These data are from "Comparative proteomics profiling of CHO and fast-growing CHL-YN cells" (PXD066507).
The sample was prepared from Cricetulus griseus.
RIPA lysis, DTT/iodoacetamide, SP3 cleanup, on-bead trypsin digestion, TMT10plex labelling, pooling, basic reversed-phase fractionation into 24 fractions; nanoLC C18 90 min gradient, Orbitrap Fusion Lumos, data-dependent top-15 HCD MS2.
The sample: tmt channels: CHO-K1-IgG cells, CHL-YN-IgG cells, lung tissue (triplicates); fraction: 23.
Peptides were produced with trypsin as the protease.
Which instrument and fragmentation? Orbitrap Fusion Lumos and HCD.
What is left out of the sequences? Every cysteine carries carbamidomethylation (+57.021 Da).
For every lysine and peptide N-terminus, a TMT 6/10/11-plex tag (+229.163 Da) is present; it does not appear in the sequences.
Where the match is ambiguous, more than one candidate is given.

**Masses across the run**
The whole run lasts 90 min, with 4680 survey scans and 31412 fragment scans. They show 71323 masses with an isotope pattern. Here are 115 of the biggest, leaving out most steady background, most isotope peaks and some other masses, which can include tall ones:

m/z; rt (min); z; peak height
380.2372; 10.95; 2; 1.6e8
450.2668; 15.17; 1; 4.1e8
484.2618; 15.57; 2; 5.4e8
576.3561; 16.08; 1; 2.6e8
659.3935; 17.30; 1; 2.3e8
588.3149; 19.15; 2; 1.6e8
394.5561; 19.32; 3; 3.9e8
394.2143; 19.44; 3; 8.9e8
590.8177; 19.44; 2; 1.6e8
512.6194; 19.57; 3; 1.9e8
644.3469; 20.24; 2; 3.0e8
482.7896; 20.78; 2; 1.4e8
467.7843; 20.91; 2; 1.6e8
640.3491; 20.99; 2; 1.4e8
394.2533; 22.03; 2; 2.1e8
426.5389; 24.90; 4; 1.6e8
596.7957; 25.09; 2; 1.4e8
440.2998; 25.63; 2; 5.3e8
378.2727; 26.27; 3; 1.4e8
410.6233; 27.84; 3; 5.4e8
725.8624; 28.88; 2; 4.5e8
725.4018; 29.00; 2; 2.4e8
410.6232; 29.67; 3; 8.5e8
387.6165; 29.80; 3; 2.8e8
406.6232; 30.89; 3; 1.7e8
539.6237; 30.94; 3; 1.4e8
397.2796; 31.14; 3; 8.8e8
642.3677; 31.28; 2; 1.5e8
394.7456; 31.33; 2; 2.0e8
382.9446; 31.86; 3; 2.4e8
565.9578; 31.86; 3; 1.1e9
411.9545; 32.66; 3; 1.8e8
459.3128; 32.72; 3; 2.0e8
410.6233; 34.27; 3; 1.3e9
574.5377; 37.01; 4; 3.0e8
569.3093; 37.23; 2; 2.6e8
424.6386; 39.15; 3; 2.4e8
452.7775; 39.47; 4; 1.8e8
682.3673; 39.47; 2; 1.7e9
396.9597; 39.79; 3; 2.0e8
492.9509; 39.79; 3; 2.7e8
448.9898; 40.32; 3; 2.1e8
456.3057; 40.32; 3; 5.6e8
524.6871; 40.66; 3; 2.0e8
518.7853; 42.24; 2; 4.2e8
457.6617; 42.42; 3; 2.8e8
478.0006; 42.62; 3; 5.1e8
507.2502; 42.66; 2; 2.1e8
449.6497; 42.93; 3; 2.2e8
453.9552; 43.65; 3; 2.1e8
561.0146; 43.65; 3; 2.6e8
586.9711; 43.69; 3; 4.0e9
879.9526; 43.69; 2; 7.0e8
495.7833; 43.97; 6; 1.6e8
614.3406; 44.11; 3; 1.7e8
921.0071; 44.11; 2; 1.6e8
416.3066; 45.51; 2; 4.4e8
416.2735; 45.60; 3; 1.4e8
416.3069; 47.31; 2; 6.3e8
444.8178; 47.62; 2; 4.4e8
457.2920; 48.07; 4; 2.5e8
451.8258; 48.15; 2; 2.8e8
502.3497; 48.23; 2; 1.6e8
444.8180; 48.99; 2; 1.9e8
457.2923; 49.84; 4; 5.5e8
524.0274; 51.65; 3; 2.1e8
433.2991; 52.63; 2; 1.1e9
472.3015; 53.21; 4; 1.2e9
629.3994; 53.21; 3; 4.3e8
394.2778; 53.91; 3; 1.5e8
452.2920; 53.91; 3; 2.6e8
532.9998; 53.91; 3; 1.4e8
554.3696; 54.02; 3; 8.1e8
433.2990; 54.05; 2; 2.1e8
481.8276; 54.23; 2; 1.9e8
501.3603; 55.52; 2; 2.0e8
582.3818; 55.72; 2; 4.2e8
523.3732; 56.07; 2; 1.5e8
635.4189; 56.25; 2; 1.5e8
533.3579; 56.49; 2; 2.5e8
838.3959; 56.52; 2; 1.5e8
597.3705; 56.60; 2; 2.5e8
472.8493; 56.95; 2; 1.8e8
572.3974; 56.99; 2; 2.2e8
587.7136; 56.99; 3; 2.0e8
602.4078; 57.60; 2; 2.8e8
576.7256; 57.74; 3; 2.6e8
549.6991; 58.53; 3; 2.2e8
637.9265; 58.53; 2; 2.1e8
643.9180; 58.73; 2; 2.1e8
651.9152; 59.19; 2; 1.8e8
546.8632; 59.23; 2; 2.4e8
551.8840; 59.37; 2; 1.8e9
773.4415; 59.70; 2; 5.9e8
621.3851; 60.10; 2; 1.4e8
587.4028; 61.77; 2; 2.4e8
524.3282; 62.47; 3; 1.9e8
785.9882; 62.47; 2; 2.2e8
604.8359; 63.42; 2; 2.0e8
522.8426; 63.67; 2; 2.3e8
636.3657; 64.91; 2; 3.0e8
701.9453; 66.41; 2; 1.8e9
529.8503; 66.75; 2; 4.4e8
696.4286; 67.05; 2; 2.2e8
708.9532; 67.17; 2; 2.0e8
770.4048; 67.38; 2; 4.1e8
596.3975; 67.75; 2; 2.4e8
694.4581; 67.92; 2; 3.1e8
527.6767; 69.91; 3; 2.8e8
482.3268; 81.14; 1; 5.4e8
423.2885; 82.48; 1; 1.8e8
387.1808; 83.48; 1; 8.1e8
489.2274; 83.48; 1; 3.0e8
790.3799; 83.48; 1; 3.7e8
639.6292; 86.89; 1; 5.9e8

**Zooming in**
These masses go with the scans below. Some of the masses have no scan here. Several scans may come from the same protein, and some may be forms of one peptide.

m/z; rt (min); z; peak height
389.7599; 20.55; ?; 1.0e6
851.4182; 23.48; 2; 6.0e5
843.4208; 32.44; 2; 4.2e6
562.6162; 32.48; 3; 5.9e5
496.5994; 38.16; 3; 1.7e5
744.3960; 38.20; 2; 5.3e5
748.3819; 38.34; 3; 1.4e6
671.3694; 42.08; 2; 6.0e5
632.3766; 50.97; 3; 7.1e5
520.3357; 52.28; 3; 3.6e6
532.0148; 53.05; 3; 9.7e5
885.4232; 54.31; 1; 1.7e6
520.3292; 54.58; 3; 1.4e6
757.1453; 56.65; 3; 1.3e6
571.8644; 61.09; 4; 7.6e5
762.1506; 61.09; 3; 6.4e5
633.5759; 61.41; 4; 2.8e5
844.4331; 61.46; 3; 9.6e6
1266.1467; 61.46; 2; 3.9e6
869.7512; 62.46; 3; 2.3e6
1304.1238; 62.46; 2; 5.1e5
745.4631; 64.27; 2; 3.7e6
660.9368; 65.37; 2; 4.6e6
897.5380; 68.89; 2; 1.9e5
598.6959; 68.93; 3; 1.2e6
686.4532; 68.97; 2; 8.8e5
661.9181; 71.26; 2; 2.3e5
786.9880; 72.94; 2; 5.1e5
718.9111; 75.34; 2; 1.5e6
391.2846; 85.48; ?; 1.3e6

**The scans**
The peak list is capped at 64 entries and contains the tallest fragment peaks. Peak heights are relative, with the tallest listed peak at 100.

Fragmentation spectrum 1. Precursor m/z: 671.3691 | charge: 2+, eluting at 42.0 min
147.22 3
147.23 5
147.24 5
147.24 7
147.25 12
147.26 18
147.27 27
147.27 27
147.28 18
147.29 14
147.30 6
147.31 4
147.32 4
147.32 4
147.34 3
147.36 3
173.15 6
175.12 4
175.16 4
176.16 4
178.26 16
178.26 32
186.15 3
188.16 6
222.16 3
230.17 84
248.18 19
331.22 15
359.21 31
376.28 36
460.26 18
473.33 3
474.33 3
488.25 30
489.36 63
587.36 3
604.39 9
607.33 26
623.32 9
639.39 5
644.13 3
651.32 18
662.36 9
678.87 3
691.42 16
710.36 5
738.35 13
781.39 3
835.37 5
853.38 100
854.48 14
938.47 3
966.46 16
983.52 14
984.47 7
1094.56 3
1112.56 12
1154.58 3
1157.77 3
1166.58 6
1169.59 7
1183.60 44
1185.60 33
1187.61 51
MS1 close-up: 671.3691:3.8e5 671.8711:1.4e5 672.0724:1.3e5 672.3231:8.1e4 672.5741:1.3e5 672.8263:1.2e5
Peaks accounted for: y1 376.28 | y2 489.36 | y3 604.39 | y4 691.42 | y5 854.48 | y6 983.52 | b1 359.21 | b2 488.25 | b3 651.32 | b4 738.35 | b5 853.38 | b6 966.46 | y3-NH3 587.36 | b5-H2O 835.37 | a1 331.22 | a2 460.26 | a3 623.32 | a4 710.36 | a6 938.47 | precursor-H2O++ 662.36 | intact tag 230.17
First choice: EEYSDIK
Assignment confidence: 99%
From: Attractin (Atrn, A0A9J7G9Q6)

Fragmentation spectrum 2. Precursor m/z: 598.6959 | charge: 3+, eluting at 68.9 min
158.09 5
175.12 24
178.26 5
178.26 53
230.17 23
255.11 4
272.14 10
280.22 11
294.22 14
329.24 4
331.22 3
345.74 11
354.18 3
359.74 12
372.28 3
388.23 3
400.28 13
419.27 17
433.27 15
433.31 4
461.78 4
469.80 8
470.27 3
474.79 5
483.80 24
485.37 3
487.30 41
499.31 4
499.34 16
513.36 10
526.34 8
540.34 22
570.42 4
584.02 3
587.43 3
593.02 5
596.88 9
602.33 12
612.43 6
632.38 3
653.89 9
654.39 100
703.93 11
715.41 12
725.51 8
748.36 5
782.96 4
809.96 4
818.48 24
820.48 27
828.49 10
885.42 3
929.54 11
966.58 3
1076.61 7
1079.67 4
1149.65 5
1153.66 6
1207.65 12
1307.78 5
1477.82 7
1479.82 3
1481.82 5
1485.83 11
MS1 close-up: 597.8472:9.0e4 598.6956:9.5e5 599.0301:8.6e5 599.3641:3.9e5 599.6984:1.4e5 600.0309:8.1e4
Peaks accounted for: y1 175.12 | y3 388.23 | y4 487.30 | y5 602.33 | y6 715.41 | y7 828.49 | y8 929.54 | y9 1076.61 | y10 1207.65 | b1 587.43 | b1++ 294.22 | b2++ 359.74 | b3++ 433.27 | b4 966.58 | b4++ 483.80 | b5 1079.67 | b5++ 540.34 | b6++ 596.88 | b7 1307.78 | b7++ 654.39 | b8++ 703.93 | y1-NH3 158.09 | y2-NH3 272.14 | y4-NH3 470.27 | b4-H2O++ 474.79 | precursor-NH3+++ 593.02 | intact tag 230.17
First choice: KMFTLLDVVNR
Assignment confidence: 99%
From: Chondroitin sulfate proteoglycan 4 (Cspg4, A0A9J7JMH9)

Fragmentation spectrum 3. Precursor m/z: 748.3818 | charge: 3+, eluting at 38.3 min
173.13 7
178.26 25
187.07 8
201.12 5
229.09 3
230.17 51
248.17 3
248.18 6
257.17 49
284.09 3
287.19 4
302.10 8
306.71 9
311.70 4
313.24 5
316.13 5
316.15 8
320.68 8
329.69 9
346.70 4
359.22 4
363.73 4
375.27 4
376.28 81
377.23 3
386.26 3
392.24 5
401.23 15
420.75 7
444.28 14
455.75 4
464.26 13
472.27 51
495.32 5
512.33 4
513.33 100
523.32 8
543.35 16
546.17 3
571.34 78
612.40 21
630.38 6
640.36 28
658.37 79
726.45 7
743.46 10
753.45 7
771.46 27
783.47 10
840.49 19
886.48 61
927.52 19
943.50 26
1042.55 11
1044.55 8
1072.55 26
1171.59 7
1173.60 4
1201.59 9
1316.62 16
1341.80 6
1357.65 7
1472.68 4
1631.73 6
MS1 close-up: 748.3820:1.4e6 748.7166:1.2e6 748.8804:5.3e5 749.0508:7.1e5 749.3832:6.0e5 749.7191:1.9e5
Peaks accounted for: y1 376.28 | y2 513.33 | y2++ 257.17 | y3 612.40 | y3++ 306.71 | y4 726.45 | y4++ 363.73 | y5 783.47 | y5++ 392.24 | y6 840.49 | y6++ 420.75 | y7 927.52 | y7++ 464.26 | y8 1042.55 | y9 1171.59 | y11 1357.65 | y12 1472.68 | b1 287.19 | b2 401.23 | b3 472.27 | b4 571.34 | b5 658.37 | b6 771.46 | b7 886.48 | b8 943.50 | b9 1072.55 | b10 1201.59 | b11 1316.62 | b15 1631.73 | y2-H2O 495.32 | y7-NH3++ 455.75 | b5-H2O 640.36 | b6-H2O 753.45 | a3 444.28 | a4 543.35 | a5 630.38 | a6 743.46 | a9 1044.55 | a10 1173.60 | int. SI-CO 173.13 | int. GE 187.07 | int. SI 201.12 | int. GGN 229.09 | int. DGE-H2O 284.09 | int. DGE 302.10 | int. SGGN 316.13 | int. SID 316.15 | intact tag 230.17
First choice: GNAVSIDGEEDSGGNVHK
Assignment confidence: 99%
From: Ribosomal RNA processing protein 1 homolog B isoform X2 (Rrp1b, A0A8C2LUX2)

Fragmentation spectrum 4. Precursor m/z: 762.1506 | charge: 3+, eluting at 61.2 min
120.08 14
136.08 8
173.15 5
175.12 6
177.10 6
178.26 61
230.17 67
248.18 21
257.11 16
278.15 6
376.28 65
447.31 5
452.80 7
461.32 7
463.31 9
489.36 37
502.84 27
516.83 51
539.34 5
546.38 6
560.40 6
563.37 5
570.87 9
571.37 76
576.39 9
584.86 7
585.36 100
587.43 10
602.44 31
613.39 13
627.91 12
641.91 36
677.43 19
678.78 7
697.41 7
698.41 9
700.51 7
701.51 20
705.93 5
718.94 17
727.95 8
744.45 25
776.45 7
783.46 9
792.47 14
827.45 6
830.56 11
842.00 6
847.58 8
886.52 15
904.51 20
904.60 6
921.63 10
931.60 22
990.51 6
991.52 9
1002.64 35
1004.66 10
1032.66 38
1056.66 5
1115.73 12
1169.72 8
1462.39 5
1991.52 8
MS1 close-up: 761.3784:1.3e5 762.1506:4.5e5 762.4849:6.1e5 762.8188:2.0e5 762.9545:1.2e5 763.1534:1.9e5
Peaks accounted for: y1 376.28 | y2 489.36 | y3 602.44 | y4 701.51 | y5 830.56 | y6 931.60 | y7 1002.64 | y8 1115.73 | b1 587.43 | b2 700.51 | b3 847.58 | b4 904.60 | b4++ 452.80 | b5 1032.66 | b5++ 516.83 | b6 1169.72 | b6++ 585.36 | b7++ 641.91 | b8++ 677.43 | b9++ 727.95 | b10++ 792.47 | b11++ 842.00 | b9-H2O++ 718.94 | b10-H2O++ 783.46 | a5 1004.66 | immonium F 120.08 | intact tag 230.17
First choice: KLFGQHLATEVILK
Assignment confidence: 99%
From: Torsin (Tor1b, A0A8C2N1C1)

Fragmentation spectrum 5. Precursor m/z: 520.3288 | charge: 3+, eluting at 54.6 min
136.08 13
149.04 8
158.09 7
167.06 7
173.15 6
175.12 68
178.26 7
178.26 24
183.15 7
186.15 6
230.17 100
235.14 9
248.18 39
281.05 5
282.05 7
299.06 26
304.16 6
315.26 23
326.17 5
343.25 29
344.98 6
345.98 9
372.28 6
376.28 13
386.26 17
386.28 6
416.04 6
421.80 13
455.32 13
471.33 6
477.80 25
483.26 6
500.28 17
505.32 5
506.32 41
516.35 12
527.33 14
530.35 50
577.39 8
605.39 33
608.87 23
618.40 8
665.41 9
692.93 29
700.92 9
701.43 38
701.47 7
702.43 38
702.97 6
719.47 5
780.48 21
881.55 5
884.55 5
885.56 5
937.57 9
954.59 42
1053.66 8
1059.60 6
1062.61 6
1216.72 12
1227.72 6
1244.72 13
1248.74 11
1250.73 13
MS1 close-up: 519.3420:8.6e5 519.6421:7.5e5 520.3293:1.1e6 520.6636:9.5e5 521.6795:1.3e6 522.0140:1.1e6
Peaks accounted for: y1 175.12 | y4 500.28 | y6 954.59 | y6++ 477.80 | y7 1053.66 | y7++ 527.33 | y8 1216.72 | y8++ 608.87 | b1 343.25 | b2 506.32 | b3 605.39 | b5++ 530.35 | b8++ 692.93 | y1-NH3 158.09 | y4-NH3 483.26 | y6-NH3 937.57 | a1 315.26 | a3 577.39 | int. PLD 326.17 | int. PK 455.32 | int. PKPLD 780.48 | immonium Y 136.08 | intact tag 230.17
First choice: IYVPKPLDR
Assignment confidence: 99%
From: KDEL motif-containing protein 2 (Poglut3, A0A061I344)

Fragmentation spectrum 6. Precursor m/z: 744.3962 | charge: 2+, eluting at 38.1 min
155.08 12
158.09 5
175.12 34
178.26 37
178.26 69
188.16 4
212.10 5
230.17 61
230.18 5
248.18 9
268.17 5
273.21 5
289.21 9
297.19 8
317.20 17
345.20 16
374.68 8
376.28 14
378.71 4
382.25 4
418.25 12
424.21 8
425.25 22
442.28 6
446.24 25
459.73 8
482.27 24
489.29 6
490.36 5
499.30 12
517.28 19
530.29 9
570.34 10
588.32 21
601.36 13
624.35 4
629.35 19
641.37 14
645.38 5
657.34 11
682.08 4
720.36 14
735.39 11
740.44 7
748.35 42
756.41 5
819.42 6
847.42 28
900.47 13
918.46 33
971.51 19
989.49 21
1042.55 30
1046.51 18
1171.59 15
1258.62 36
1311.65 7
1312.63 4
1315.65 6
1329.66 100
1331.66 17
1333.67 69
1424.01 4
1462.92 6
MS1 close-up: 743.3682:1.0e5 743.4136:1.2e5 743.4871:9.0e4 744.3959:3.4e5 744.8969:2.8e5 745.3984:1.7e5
Peaks accounted for: y1 175.12 | y4 442.28 | y5 499.30 | y6 570.34 | y7 641.37 | y8 740.44 | y9 900.47 | y10 971.51 | y11 1042.55 | y12 1171.59 | b1 317.20 | b2 446.24 | b3 517.28 | b4 588.32 | b5 748.35 | b6 847.42 | b7 918.46 | b8 989.49 | b9 1046.51 | y1-NH3 158.09 | y4-NH3 425.25 | y5-NH3 482.27 | y7-NH3 624.35 | a1 289.21 | a2 418.25 | a3 489.29 | a5 720.36 | a6 819.42 | precursor-H2O++ 735.39 | int. GP 155.08 | int. GPG 212.10 | int. PGI 268.17 | intact tag 230.17
First choice: SEAACVAAGPGIR
Assignment confidence: 99%
From: Attractin (Atrn, A0A9J7G9Q6)

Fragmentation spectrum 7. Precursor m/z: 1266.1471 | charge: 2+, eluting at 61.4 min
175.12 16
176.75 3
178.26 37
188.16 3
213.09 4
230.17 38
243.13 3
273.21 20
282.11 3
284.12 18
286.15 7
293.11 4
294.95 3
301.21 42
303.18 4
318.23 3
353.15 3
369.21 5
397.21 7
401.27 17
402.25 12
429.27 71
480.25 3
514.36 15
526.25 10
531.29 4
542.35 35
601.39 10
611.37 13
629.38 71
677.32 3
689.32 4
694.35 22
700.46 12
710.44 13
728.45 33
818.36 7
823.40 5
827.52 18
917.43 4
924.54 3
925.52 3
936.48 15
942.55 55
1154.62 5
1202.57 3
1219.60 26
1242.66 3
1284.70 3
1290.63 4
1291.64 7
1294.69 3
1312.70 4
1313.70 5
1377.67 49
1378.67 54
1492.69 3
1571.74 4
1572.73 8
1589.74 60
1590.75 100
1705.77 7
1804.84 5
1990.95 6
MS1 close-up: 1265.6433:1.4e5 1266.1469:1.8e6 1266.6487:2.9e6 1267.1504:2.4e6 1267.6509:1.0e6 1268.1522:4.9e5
Peaks accounted for: y1 175.12 | y2 303.18 | y3 402.25 | y4 531.29 | y5 694.35 | y6 823.40 | y7 936.48 | y10 1219.60 | y11 1290.63 | y12 1377.67 | y13 1492.69 | y14 1589.74 | b1 301.21 | b2 429.27 | b3 542.35 | b4 629.38 | b5 728.45 | b6 827.52 | b7 942.55 | b9 1154.62 | b11 1312.70 | y2-NH3 286.15 | y5-NH3 677.32 | y10-NH3 1202.57 | y14-H2O 1571.74 | y14-NH3 1572.73 | b4-H2O 611.37 | b5-H2O 710.44 | b7-H2O 924.54 | b7-NH3 925.52 | b11-H2O 1294.69 | a1 273.21 | a2 401.27 | a3 514.36 | a4 601.39 | a5 700.46 | a11 1284.70 | int. DP 213.09 | int. EI 243.13 | int. PGE 284.12 | int. EY 293.11 | int. PGEI 397.21 | int. PGEIE 526.25 | int. PGEIEY 689.32 | intact tag 230.17 | b11 13C 1313.70 | y12 13C 1378.67 | y14 13C 1590.75
First choice: AQLSVVDPDSAPGEIEYEVQR
Assignment confidence: 99%
From: Chondroitin sulfate proteoglycan 4 (Cspg4, A0A9J7JMH9)

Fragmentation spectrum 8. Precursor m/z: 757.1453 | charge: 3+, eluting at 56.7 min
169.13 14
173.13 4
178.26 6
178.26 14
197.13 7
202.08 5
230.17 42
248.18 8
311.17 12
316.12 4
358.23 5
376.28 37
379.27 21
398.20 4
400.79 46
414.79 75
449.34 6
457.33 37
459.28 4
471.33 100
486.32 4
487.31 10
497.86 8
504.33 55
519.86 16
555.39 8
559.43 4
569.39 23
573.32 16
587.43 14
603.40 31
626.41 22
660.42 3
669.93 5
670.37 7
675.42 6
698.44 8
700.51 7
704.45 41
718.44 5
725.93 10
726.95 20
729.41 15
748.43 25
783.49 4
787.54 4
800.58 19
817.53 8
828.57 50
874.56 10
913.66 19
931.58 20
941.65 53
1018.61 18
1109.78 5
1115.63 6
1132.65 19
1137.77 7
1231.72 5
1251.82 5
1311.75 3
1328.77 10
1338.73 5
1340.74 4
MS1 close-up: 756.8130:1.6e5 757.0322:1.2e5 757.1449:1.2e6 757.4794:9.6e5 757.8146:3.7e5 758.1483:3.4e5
Peaks accounted for: y1 376.28 | y2 504.33 | y3 603.40 | y4 704.45 | y5 817.53 | y6 874.56 | y7 931.58 | y8 1018.61 | y9 1132.65 | y10 1231.72 | y11 1328.77 | b1 587.43 | b2 700.51 | b3++ 379.27 | b4 828.57 | b4++ 414.79 | b5 941.65 | b5++ 471.33 | b6++ 519.86 | b7 1137.77 | b7++ 569.39 | b8 1251.82 | b8++ 626.41 | b9++ 669.93 | b10++ 698.44 | b11++ 726.95 | b12++ 783.49 | y2-H2O 486.32 | y2-NH3 487.31 | y9-NH3 1115.63 | y11-NH3 1311.75 | y13-NH3++ 748.43 | b11-NH3++ 718.44 | a1 559.43 | a4 800.58 | a5 913.66 | a7 1109.78 | int. PV-CO 169.13 | int. PV 197.13 | int. NS 202.08 | int. PVN 311.17 | int. NSGG 316.12 | int. PVNS 398.20 | intact tag 230.17
First choice: KLGALPVNSGGLTVQK
Assignment confidence: 99%
From: Ribosomal RNA processing protein 1 homolog B isoform X2 (Rrp1b, A0A8C2LUX2)

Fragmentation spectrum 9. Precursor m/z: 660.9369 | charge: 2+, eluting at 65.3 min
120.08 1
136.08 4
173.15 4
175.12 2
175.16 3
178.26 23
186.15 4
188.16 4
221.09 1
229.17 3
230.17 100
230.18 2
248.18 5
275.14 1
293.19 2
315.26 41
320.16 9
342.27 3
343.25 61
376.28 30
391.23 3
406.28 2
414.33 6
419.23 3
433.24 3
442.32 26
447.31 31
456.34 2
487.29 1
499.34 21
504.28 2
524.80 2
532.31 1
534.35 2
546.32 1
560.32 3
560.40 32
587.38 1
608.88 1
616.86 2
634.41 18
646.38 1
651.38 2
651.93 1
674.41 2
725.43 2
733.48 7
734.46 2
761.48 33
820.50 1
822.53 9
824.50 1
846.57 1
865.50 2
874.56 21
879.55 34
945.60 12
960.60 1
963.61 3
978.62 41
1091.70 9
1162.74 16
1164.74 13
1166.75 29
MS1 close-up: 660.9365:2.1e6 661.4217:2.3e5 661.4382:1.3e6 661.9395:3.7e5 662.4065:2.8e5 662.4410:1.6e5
Peaks accounted for: y1 376.28 | y2 447.31 | y3 560.40 | y5 822.53 | y6 879.55 | y7 978.62 | b1 343.25 | b2 442.32 | b3 499.34 | b5 761.48 | b6 874.56 | b7 945.60 | a1 315.26 | a2 414.33 | a5 733.48 | a6 846.57 | precursor-H2O++ 651.93 | int. GY 221.09 | int. VGY 320.16 | int. VGYV 419.23 | int. GYVL 433.24 | immonium Y 136.08 | intact tag 230.17
First choice: IVGYVLAK
Assignment confidence: 99%
From: Rho GTPase-activating protein 4 (H671_xg20130, A0A061I0V3)

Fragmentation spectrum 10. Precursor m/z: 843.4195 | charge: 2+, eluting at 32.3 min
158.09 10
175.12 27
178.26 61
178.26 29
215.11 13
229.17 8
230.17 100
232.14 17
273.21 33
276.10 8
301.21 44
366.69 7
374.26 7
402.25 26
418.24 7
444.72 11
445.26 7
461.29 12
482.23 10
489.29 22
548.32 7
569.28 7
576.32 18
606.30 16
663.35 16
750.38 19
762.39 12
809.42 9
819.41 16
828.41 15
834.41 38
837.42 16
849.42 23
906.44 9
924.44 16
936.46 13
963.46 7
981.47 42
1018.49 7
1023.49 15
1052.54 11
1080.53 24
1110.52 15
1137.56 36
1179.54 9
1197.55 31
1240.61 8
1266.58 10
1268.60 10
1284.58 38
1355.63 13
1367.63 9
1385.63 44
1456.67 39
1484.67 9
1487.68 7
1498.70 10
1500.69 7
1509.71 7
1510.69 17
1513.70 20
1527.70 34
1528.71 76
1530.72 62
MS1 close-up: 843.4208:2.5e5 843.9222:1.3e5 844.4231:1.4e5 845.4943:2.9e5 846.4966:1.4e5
Peaks accounted for: y1 175.12 | y2 232.14 | y4 418.24 | y6 606.30 | y8 762.39 | y9 849.42 | y10 936.46 | y11 1023.49 | y12 1110.52 | y13 1197.55 | y14 1284.58 | y15 1385.63 | b1 301.21 | b2 402.25 | b3 489.29 | b4 576.32 | b5 663.35 | b6 750.38 | b7 837.42 | b8 924.44 | b9 981.47 | b10 1080.53 | b11 1137.56 | b12 1268.60 | b13 1355.63 | y1-NH3 158.09 | y2-NH3 215.11 | y13-H2O 1179.54 | y14-H2O 1266.58 | y15-H2O 1367.63 | b7-H2O 819.41 | b8-H2O 906.44 | b9-H2O 963.46 | a1 273.21 | a2 374.26 | a3 461.29 | a4 548.32 | a7 809.42 | a10 1052.54 | a12 1240.61 | precursor-H2O++ 834.41 | int. GMS 276.10 | intact tag 230.17
First choice: ATSSSSSSGVGMSVGR
Assignment confidence: 99%
From: Lamin-B2 (Lmnb2, A0A9J7G319)

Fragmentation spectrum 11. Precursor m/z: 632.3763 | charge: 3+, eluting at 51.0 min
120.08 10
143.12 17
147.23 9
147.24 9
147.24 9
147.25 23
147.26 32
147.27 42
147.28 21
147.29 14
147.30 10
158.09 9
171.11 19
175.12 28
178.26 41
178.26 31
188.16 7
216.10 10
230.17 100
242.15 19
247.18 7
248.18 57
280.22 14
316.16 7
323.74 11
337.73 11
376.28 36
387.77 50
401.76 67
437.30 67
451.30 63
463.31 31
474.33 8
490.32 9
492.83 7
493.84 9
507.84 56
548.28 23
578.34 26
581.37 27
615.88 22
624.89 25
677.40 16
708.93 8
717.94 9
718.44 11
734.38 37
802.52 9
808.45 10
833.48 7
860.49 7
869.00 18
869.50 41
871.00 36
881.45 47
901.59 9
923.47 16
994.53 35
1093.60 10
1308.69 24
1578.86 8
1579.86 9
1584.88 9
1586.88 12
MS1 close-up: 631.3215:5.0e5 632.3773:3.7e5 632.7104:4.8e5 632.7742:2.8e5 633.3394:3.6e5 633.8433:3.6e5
Peaks accounted for: y1 175.12 | y5 548.28 | y7 734.38 | y8 881.45 | y9 994.53 | y10 1093.60 | y12 1308.69 | b2++ 337.73 | b3 802.52 | b3++ 401.76 | b4 901.59 | b4++ 451.30 | b5++ 507.84 | b6++ 581.37 | b7++ 624.89 | b9++ 717.94 | y1-NH3 158.09 | y3-NH3 316.16 | b7-H2O++ 615.88 | b9-H2O++ 708.93 | immonium F 120.08 | intact tag 230.17 | b9++ 13C 718.44
First choice: KSQVLFSVSQSAR
Assignment confidence: 99%
From: Chondroitin sulfate proteoglycan 4 (Cspg4, A0A9J7JMH9)

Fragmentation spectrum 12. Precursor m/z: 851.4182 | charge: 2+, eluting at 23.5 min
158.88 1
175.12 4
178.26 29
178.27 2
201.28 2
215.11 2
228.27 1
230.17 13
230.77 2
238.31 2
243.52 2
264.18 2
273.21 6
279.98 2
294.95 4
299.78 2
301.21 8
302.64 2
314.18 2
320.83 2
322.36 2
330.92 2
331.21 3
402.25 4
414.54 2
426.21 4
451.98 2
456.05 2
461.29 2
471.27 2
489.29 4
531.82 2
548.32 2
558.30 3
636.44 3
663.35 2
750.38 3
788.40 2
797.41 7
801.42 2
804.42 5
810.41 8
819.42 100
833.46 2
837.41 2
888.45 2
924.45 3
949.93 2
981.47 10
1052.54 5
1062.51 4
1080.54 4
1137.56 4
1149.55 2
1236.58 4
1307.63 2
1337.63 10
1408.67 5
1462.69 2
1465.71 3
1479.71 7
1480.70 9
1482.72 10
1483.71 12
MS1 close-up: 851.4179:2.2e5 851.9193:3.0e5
Relative to scan 10, the neutral mass is about 16.00 Da heavier. Recurring here: that scan's b5, b6, b7, b8, b9, b10, b11 and y1.
Peaks accounted for: y1 175.12 | y3 331.21 | b1 301.21 | b2 402.25 | b3 489.29 | b5 663.35 | b6 750.38 | b7 837.41 | b8 924.45 | b9 981.47 | b10 1080.54 | b11 1137.56 | y2-NH3 215.11 | y3-NH3 314.18 | y6-CH4SO 558.30 | y9-CH4SO 801.42 | y10-CH4SO 888.45 | y12-CH4SO 1062.51 | y13-CH4SO 1149.55 | y14-CH4SO 1236.58 | y15-CH4SO 1337.63 | b3-H2O 471.27 | b13-CH4SO 1307.63 | a1 273.21 | a3 461.29 | a10 1052.54 | precursor-CH4SO++ 819.42 | intact tag 230.17
First choice: ATSSSSSSGVGM[Oxidation]SVGR
Assignment confidence: 99%
From: Lamin-B2 (Lmnb2, A0A9J7G319)

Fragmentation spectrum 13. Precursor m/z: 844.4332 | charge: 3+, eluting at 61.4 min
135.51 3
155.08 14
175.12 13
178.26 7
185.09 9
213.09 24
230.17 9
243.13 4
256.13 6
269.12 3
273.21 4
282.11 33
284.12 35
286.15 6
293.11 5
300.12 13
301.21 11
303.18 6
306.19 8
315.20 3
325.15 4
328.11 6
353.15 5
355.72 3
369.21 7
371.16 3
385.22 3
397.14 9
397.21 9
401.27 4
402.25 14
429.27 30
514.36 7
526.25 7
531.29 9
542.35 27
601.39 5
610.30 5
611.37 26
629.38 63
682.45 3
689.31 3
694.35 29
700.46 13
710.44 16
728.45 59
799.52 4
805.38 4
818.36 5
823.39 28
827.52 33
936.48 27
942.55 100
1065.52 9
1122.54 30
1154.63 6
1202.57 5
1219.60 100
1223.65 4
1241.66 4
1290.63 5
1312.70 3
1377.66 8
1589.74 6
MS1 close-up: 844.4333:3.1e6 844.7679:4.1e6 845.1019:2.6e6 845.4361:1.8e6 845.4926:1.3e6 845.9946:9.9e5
The same neutral mass as scan 7, at another charge and at about the same time. Shared peaks include scan 7's y4, y5, y6, y7, y10, y11, y12 and y14.
Peaks accounted for: y1 175.12 | y2 303.18 | y3 402.25 | y4 531.29 | y5 694.35 | y6 823.39 | y7 936.48 | y8 1065.52 | y9 1122.54 | y10 1219.60 | y10++ 610.30 | y11 1290.63 | y12 1377.66 | y14 1589.74 | b1 301.21 | b2 429.27 | b3 542.35 | b4 629.38 | b5 728.45 | b6 827.52 | b7 942.55 | b9 1154.63 | b10 1241.66 | b11 1312.70 | y2-NH3 286.15 | y3-NH3 385.22 | y6-H2O 805.38 | y10-NH3 1202.57 | b4-H2O 611.37 | b5-H2O 710.44 | b10-H2O 1223.65 | a1 273.21 | a2 401.27 | a3 514.36 | a4 601.39 | a5 700.46 | a6 799.52 | int. PG 155.08 | int. DP-CO 185.09 | int. DP 213.09 | int. EI 243.13 | int. SAP 256.13 | int. PDS-H2O 282.11 | int. PGE 284.12 | int. EY 293.11 | int. PDS 300.12 | int. DPD 328.11 | int. PDSA 371.16 | int. PGEI 397.21 | int. PGEIE 526.25 | int. PGEIEY 689.31 | intact tag 230.17
First choice: AQLSVVDPDSAPGEIEYEVQR
Assignment confidence: 99%
From: Chondroitin sulfate proteoglycan 4 (Cspg4, A0A9J7JMH9)

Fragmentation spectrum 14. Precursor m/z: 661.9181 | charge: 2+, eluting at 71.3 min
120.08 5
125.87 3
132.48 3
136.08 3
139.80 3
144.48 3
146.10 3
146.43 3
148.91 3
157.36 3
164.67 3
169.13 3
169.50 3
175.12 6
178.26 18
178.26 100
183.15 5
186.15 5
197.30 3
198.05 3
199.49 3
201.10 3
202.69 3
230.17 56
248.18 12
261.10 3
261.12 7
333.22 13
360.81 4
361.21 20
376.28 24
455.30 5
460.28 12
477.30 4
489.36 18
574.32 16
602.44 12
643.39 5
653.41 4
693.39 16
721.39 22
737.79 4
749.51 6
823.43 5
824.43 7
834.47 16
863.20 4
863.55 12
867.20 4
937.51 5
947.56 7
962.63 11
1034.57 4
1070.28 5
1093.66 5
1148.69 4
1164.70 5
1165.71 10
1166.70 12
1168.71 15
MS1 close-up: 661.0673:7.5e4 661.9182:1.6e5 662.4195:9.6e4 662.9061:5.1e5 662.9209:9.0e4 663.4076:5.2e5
Peaks accounted for: y1 376.28 | y2 489.36 | y3 602.44 | y4 749.51 | y5 863.55 | y6 962.63 | b1 361.21 | b2 460.28 | b3 574.32 | b4 721.39 | b5 834.47 | b6 947.56 | a1 333.22 | a4 693.39 | precursor-NH3++ 653.41 | immonium F 120.08 | intact tag 230.17
First choice: MVNFLLK
Assignment confidence: 99%
From: Ankyrin-2 (H671_1g1756, A0A061IQ31)

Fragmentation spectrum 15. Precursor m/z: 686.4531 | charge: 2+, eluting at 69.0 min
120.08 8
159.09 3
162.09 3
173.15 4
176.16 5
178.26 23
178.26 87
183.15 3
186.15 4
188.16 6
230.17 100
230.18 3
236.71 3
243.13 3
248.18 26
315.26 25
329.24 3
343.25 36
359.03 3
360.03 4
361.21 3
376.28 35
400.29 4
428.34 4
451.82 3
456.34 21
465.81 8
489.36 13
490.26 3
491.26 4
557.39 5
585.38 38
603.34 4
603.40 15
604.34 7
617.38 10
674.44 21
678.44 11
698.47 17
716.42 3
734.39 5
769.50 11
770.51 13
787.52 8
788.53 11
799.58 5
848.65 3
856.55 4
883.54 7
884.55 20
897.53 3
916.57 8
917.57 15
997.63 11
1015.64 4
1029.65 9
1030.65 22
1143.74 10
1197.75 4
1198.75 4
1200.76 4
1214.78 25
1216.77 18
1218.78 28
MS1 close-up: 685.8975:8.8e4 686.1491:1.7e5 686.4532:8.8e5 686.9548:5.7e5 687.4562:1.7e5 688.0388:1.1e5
Peaks accounted for: y1 376.28 | y2 489.36 | y3 603.40 | y4 674.44 | y5 787.52 | y6 916.57 | y7 1029.65 | b1 343.25 | b2 456.34 | b3 585.38 | b4 698.47 | b5 769.50 | b6 883.54 | y5-NH3 770.51 | a1 315.26 | a2 428.34 | a3 557.39 | intact tag 230.17
First choice: LLEIANLK
Assignment confidence: 99%
From: Ribosomal RNA processing protein 1 homolog B isoform X2 (Rrp1b, A0A8C2LUX2)

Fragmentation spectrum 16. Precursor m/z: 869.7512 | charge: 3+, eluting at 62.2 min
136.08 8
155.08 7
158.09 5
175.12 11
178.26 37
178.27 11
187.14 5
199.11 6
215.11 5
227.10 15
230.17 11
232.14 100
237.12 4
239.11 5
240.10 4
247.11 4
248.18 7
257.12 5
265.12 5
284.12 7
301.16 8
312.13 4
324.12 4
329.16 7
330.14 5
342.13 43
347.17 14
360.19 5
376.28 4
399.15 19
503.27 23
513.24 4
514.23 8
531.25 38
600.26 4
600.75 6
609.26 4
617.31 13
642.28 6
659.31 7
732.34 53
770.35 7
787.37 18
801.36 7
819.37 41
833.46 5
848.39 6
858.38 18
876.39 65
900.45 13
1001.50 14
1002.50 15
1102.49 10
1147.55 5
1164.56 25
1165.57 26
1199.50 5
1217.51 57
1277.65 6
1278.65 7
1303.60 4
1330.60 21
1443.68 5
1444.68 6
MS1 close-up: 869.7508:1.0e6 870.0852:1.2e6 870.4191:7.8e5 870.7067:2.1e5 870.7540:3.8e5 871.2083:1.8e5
Peaks accounted for: y1 175.12 | y2 232.14 | y3 347.17 | y5 531.25 | y6 659.31 | y7 787.37 | y8 900.45 | y9 1001.50 | y10 1164.56 | y11 1277.65 | b3 503.27 | b4 617.31 | b5 732.34 | b6 819.37 | b7 876.39 | b9 1102.49 | b10 1217.51 | b11 1330.60 | b12 1443.68 | y1-NH3 158.09 | y2-NH3 215.11 | y3-H2O 329.16 | y3-NH3 330.14 | y5-H2O 513.24 | y5-NH3 514.23 | y5-H2O++ 257.12 | y6-NH3 642.28 | y7-NH3 770.35 | y10-NH3 1147.55 | b6-H2O 801.36 | b7-H2O 858.38 | b10-H2O 1199.50 | a7 848.39 | int. GP 155.08 | int. PE-CO 199.11 | int. PE 227.10 | int. YT-CO 237.12 | int. YT-H2O 247.11 | int. YT 265.12 | int. GPE 284.12 | int. PED-H2O 324.12 | int. PED 342.13 | int. GPED 399.15 | immonium Y 136.08 | intact tag 230.17 | y9 13C 1002.50 | y10 13C 1165.57 | y11 13C 1278.65 | b12 13C 1444.68
First choice: GTDNDSGPEDLIYTIQQPSN[Deamidated]GR
Assignment confidence: 99%
From: Chondroitin sulfate proteoglycan 4 (Cspg4, A0A9J7JMH9)

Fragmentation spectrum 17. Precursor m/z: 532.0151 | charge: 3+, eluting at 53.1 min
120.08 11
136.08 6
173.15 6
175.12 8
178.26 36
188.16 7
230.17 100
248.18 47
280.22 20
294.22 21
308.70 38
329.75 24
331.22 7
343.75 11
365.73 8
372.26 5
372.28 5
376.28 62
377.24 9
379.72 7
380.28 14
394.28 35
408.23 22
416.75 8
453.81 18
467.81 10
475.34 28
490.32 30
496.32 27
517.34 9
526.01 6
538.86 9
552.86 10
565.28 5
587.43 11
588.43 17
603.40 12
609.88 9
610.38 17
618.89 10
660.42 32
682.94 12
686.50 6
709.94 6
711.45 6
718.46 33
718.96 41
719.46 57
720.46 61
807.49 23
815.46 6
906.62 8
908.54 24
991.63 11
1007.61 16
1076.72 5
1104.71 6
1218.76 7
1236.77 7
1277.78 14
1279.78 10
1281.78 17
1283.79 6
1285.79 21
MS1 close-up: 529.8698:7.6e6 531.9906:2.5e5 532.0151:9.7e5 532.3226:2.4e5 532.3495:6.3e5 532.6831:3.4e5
Peaks accounted for: y1 376.28 | y2 490.32 | y3 603.40 | y4 660.42 | y5 807.49 | y6 908.54 | y7 1007.61 | b1 587.43 | b1++ 294.22 | b2 686.50 | b2++ 343.75 | b3++ 394.28 | b4++ 467.81 | b5 991.63 | b5++ 496.32 | b6 1104.71 | b6++ 552.86 | b7 1218.76 | b7++ 609.88 | a6 1076.72 | precursor-H2O+++ 526.01 | immonium F 120.08 | intact tag 230.17
First choice: KVTFGLNK
Assignment confidence: 99%
From: Ribosomal RNA processing protein 1 homolog B isoform X2 (Rrp1b, A0A8C2LUX2)

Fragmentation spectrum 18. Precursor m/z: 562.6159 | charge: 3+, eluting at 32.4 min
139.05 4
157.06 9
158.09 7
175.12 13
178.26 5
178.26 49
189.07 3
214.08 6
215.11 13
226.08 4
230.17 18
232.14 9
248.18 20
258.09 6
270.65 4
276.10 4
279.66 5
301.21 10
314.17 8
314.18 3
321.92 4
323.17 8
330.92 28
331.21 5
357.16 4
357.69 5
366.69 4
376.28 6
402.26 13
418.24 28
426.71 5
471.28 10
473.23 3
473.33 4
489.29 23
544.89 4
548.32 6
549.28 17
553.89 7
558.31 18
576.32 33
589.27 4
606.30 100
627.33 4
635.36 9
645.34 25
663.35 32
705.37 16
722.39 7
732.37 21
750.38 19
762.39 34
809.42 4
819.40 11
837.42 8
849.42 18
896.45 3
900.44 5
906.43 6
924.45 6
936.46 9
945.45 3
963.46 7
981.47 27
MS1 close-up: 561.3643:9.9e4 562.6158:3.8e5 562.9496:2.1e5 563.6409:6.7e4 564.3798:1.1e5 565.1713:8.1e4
Same neutral mass as scan 10, at another charge and at about the same time. The peaks in common include that scan's b9, y1, y2, y4, y6, y8, y9 and y10.
Peaks accounted for: y1 175.12 | y2 232.14 | y3 331.21 | y4 418.24 | y5 549.28 | y6 606.30 | y7 705.37 | y8 762.39 | y9 849.42 | y10 936.46 | b1 301.21 | b2 402.26 | b3 489.29 | b4 576.32 | b5 663.35 | b6 750.38 | b7 837.42 | b8 924.45 | b9 981.47 | y1-NH3 158.09 | y2-NH3 215.11 | y3-NH3 314.18 | y6-NH3 589.27 | b3-H2O 471.28 | b4-H2O 558.31 | b5-H2O 645.34 | b6-H2O 732.37 | b7-H2O 819.40 | b8-H2O 906.43 | b9-H2O 963.46 | a4 548.32 | a5 635.36 | a6 722.39 | a7 809.42 | a8 896.45 | int. GM 189.07 | int. GMS-H2O 258.09 | int. GMS 276.10 | intact tag 230.17
First choice: ATSSSSSSGVGMSVGR
Assignment confidence: 99%
From: Lamin-B2 (Lmnb2, A0A9J7G319)

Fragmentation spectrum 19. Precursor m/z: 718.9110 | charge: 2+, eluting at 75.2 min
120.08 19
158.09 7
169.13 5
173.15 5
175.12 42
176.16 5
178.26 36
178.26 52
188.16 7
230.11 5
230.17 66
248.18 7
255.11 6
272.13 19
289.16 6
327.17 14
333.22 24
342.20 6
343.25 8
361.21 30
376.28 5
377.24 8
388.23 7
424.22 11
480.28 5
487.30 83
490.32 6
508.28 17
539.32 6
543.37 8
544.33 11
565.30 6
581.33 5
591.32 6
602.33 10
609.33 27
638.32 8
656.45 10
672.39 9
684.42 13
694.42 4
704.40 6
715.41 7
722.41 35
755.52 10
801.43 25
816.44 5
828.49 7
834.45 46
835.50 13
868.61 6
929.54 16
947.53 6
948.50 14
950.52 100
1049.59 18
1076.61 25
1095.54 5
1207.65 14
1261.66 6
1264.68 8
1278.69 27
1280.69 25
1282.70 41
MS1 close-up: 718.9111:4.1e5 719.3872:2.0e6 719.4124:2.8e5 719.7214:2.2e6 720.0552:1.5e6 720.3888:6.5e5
Compared with scan 2, the neutral mass is about 357.26 Da lighter. The peaks in common include scan 2's y1, y3, y4, y5, y6, y7, y8 and y9. Moved by the same mass: scan 2's b4 to 609.33 (b3 here), b5 to 722.41 (b4 here), b7 to 950.52 (b6 here).
Peaks accounted for: y1 175.12 | y2 289.16 | y3 388.23 | y4 487.30 | y5 602.33 | y6 715.41 | y7 828.49 | y8 929.54 | y9 1076.61 | b1 361.21 | b2 508.28 | b3 609.33 | b4 722.41 | b5 835.50 | b6 950.52 | b7 1049.59 | y1-NH3 158.09 | y2-NH3 272.13 | b3-H2O 591.32 | b4-H2O 704.40 | a1 333.22 | a2 480.28 | a3 581.33 | a4 694.42 | int. LLD 342.20 | immonium F 120.08 | intact tag 230.17
First choice: MFTLLDVVNR
Assignment confidence: 99%
From: Chondroitin sulfate proteoglycan 4 (Cspg4, A0A9J7JMH9)
Probable co-eluting peptide: LAMQEFM[Oxidation]ILPVGASTFR (3+), giving y6 638.32 | y8 834.45 | y9 947.53 | y11 1207.65

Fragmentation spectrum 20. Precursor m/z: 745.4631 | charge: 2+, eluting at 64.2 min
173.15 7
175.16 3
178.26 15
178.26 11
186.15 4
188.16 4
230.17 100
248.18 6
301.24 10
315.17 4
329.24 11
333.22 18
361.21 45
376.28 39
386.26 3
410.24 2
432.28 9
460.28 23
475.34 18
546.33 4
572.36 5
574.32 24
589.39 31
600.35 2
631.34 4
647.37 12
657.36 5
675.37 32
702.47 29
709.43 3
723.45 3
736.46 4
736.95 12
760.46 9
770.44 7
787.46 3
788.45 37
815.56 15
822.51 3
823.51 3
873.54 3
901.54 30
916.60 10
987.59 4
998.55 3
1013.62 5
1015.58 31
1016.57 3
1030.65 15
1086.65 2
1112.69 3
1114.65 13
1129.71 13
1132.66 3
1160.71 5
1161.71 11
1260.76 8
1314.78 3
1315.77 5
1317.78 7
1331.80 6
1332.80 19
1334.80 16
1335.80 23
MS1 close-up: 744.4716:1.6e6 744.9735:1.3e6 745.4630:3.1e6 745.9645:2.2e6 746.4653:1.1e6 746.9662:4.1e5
Peaks accounted for: y1 376.28 | y2 475.34 | y3 589.39 | y4 702.47 | y5 815.56 | y6 916.60 | y7 1030.65 | y8 1129.71 | b1 361.21 | b2 460.28 | b3 574.32 | b4 675.37 | b5 788.45 | b6 901.54 | b7 1015.58 | b8 1114.65 | y3-NH3 572.36 | y7-NH3 1013.62 | y8-NH3 1112.69 | b4-H2O 657.36 | b5-H2O 770.44 | b7-NH3 998.55 | a1 333.22 | a2 432.28 | a3 546.33 | a4 647.37 | a5 760.46 | a6 873.54 | a7 987.59 | a8 1086.65 | precursor-H2O++ 736.46 | precursor-NH3++ 736.95 | int. VNT 315.17 | intact tag 230.17
First choice: MVNTLLNVK
Assignment confidence: 99%
From: D-aminoacyl-tRNA deacylase (H671_5g14916, A0A061I3B6)

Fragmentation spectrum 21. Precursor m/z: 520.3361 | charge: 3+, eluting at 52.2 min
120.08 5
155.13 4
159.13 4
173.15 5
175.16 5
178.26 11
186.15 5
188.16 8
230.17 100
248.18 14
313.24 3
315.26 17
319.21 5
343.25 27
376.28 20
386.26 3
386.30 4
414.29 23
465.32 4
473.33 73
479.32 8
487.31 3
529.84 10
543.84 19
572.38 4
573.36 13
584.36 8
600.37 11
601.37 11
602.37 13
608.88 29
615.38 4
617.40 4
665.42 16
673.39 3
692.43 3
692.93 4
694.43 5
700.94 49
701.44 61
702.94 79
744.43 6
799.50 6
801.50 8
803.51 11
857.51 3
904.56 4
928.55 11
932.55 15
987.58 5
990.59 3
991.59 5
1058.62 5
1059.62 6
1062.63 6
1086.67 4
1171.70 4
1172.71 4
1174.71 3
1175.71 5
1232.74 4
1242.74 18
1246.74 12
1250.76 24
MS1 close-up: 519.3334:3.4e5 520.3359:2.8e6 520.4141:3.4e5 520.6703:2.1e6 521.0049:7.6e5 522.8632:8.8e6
Peaks accounted for: y1 376.28 | y2 473.33 | y3 602.37 | y5++ 573.36 | y6++ 608.88 | b1 343.25 | b2 414.29 | b3 600.37 | b4++ 479.32 | b5 1086.67 | b5++ 543.84 | y3-H2O 584.36 | a1 315.26 | a2 386.30 | a3 572.38 | int. AWK 615.38 | int. WKE 673.39 | int. AWKE 744.43 | intact tag 230.17
First choice: LAWKEPK
Assignment confidence: 99%
From: Chondroitin sulfate proteoglycan 4 (Cspg4, A0A9J7JMH9)

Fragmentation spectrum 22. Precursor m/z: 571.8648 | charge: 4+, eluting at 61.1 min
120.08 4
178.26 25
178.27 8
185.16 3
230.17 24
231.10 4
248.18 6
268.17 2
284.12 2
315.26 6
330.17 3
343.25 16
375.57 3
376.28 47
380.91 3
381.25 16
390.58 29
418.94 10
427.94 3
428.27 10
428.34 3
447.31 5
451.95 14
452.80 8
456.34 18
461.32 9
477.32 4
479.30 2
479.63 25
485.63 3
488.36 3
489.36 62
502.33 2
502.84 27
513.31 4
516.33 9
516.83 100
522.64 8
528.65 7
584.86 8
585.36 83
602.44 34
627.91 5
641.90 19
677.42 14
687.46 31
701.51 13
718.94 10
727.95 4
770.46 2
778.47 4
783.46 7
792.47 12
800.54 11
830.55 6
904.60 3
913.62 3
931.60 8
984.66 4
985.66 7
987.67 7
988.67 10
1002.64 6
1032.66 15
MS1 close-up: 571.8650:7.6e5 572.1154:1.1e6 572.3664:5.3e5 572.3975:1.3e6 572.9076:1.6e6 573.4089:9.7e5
The same neutral mass as scan 4, in a different charge state and at about the same time. Recurring here: that scan's b10++, y1, y2, y3, y4, y5, y6 and y7.
Peaks accounted for: y1 376.28 | y2 489.36 | y3 602.44 | y4 701.51 | y5 830.55 | y6 931.60 | y7 1002.64 | b4 904.60 | b4++ 452.80 | b5 1032.66 | b5++ 516.83 | b6++ 585.36 | b6+++ 390.58 | b7++ 641.90 | b7+++ 428.27 | b8++ 677.42 | b8+++ 451.95 | b9++ 727.95 | b9+++ 485.63 | b10++ 792.47 | b10+++ 528.65 | b9-H2O++ 718.94 | b10-H2O++ 783.46 | int. TE 231.10 | int. TEV 330.17 | immonium F 120.08 | intact tag 230.17
First choice: KLFGQHLATEVILK
Assignment confidence: 99%
From: Torsin (Tor1b, A0A8C2N1C1)

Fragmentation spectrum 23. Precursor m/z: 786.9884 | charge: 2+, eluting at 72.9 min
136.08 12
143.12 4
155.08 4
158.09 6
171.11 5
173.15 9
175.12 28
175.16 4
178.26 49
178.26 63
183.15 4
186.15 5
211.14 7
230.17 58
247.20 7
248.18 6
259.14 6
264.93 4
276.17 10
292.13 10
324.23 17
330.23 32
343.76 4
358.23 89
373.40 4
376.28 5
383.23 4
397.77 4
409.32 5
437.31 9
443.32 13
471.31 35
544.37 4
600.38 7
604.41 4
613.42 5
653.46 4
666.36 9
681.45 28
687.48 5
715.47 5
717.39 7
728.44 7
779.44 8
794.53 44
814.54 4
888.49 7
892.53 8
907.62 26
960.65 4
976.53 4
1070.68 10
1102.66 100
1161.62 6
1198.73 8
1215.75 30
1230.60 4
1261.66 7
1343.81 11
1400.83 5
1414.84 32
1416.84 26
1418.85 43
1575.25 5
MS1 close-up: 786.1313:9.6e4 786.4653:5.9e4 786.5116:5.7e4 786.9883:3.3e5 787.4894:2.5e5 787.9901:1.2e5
Peaks accounted for: y1 175.12 | y2 276.17 | y5 666.36 | y6 779.44 | y7 892.53 | y9 1102.66 | y10 1215.75 | b1 358.23 | b2 471.31 | b4 681.45 | b5 794.53 | b6 907.62 | b7 1070.68 | b8 1198.73 | y1-NH3 158.09 | y2-NH3 259.14 | a1 330.23 | a2 443.32 | a4 653.46 | int. LP-CO 183.15 | int. LP 211.14 | int. YQ 292.13 | int. LPL 324.23 | int. LPLL 437.31 | int. PLLLY 600.38 | int. PLLLYQ 728.44 | immonium Y 136.08 | intact tag 230.17
First choice: QLPLLLYQVTR
Assignment confidence: 99%
From: Probable proline--tRNA ligase, mitochondrial (Pars2, A0A9J7JG65)

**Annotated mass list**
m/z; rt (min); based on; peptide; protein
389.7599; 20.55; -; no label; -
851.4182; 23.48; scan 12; ATSSSSSSGVGM[Oxidation]SVGR; Lmnb2
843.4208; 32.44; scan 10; ATSSSSSSGVGMSVGR; Lmnb2
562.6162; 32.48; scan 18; ATSSSSSSGVGMSVGR; Lmnb2
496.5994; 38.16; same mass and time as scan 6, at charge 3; SEAACVAAGPGIR; Atrn
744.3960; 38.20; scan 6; SEAACVAAGPGIR; Atrn
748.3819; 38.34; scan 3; GNAVSIDGEEDSGGNVHK; Rrp1b
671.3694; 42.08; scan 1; EEYSDIK; Atrn
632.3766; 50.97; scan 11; KSQVLFSVSQSAR; Cspg4
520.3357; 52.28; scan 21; LAWKEPK; Cspg4
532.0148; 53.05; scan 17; KVTFGLNK; Rrp1b
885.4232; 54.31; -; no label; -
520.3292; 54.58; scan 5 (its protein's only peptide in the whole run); IYVPKPLDR; Poglut3 (rests on one peptide)
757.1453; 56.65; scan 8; KLGALPVNSGGLTVQK; Rrp1b
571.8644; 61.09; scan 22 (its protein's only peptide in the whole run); KLFGQHLATEVILK; Tor1b (rests on one peptide)
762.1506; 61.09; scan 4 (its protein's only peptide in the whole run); KLFGQHLATEVILK; Tor1b (rests on one peptide)
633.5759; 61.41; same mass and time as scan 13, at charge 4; AQLSVVDPDSAPGEIEYEVQR; Cspg4
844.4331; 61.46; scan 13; AQLSVVDPDSAPGEIEYEVQR; Cspg4
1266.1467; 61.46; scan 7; AQLSVVDPDSAPGEIEYEVQR; Cspg4
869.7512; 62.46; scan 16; GTDNDSGPEDLIYTIQQPSN[Deamidated]GR; Cspg4
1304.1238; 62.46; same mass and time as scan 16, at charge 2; GTDNDSGPEDLIYTIQQPSN[Deamidated]GR; Cspg4
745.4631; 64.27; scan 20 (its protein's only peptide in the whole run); MVNTLLNVK; D-aminoacyl-tRNA deacylase (A0A061I3B6) (rests on one peptide)
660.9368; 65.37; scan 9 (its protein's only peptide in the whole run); IVGYVLAK; Rho GTPase-activating protein 4 (A0A061I0V3) (rests on one peptide)
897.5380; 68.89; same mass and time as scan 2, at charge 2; KMFTLLDVVNR; Cspg4
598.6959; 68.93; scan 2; KMFTLLDVVNR; Cspg4
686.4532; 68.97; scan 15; LLEIANLK; Rrp1b
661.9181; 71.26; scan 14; MVNFLLK; Ankyrin-2 (A0A061IQ31)
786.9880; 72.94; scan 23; QLPLLLYQVTR; Pars2
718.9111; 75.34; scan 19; MFTLLDVVNR; Cspg4
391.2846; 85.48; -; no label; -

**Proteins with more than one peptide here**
- Scans 1 and 6: 2 peptides of Attractin (Atrn, A0A9J7G9Q6). These scans cover residues 377-383 and 698-710 of its 1474 residues.
- Scans 2, 7, 11, 13, 16, 19 and 21: 6 peptides of Chondroitin sulfate proteoglycan 4 (Cspg4, A0A9J7JMH9). These scans cover residues 465-477, 492-502, 946-952, 1500-1521 and 1855-1875 of its 2323 residues.
- Scans 3, 8, 15 and 17: 4 peptides of Ribosomal RNA processing protein 1 homolog B isoform X2 (Rrp1b, A0A8C2LUX2). These scans cover residues 305-312, 378-395, 524-539 and 670-677 of its 745 residues.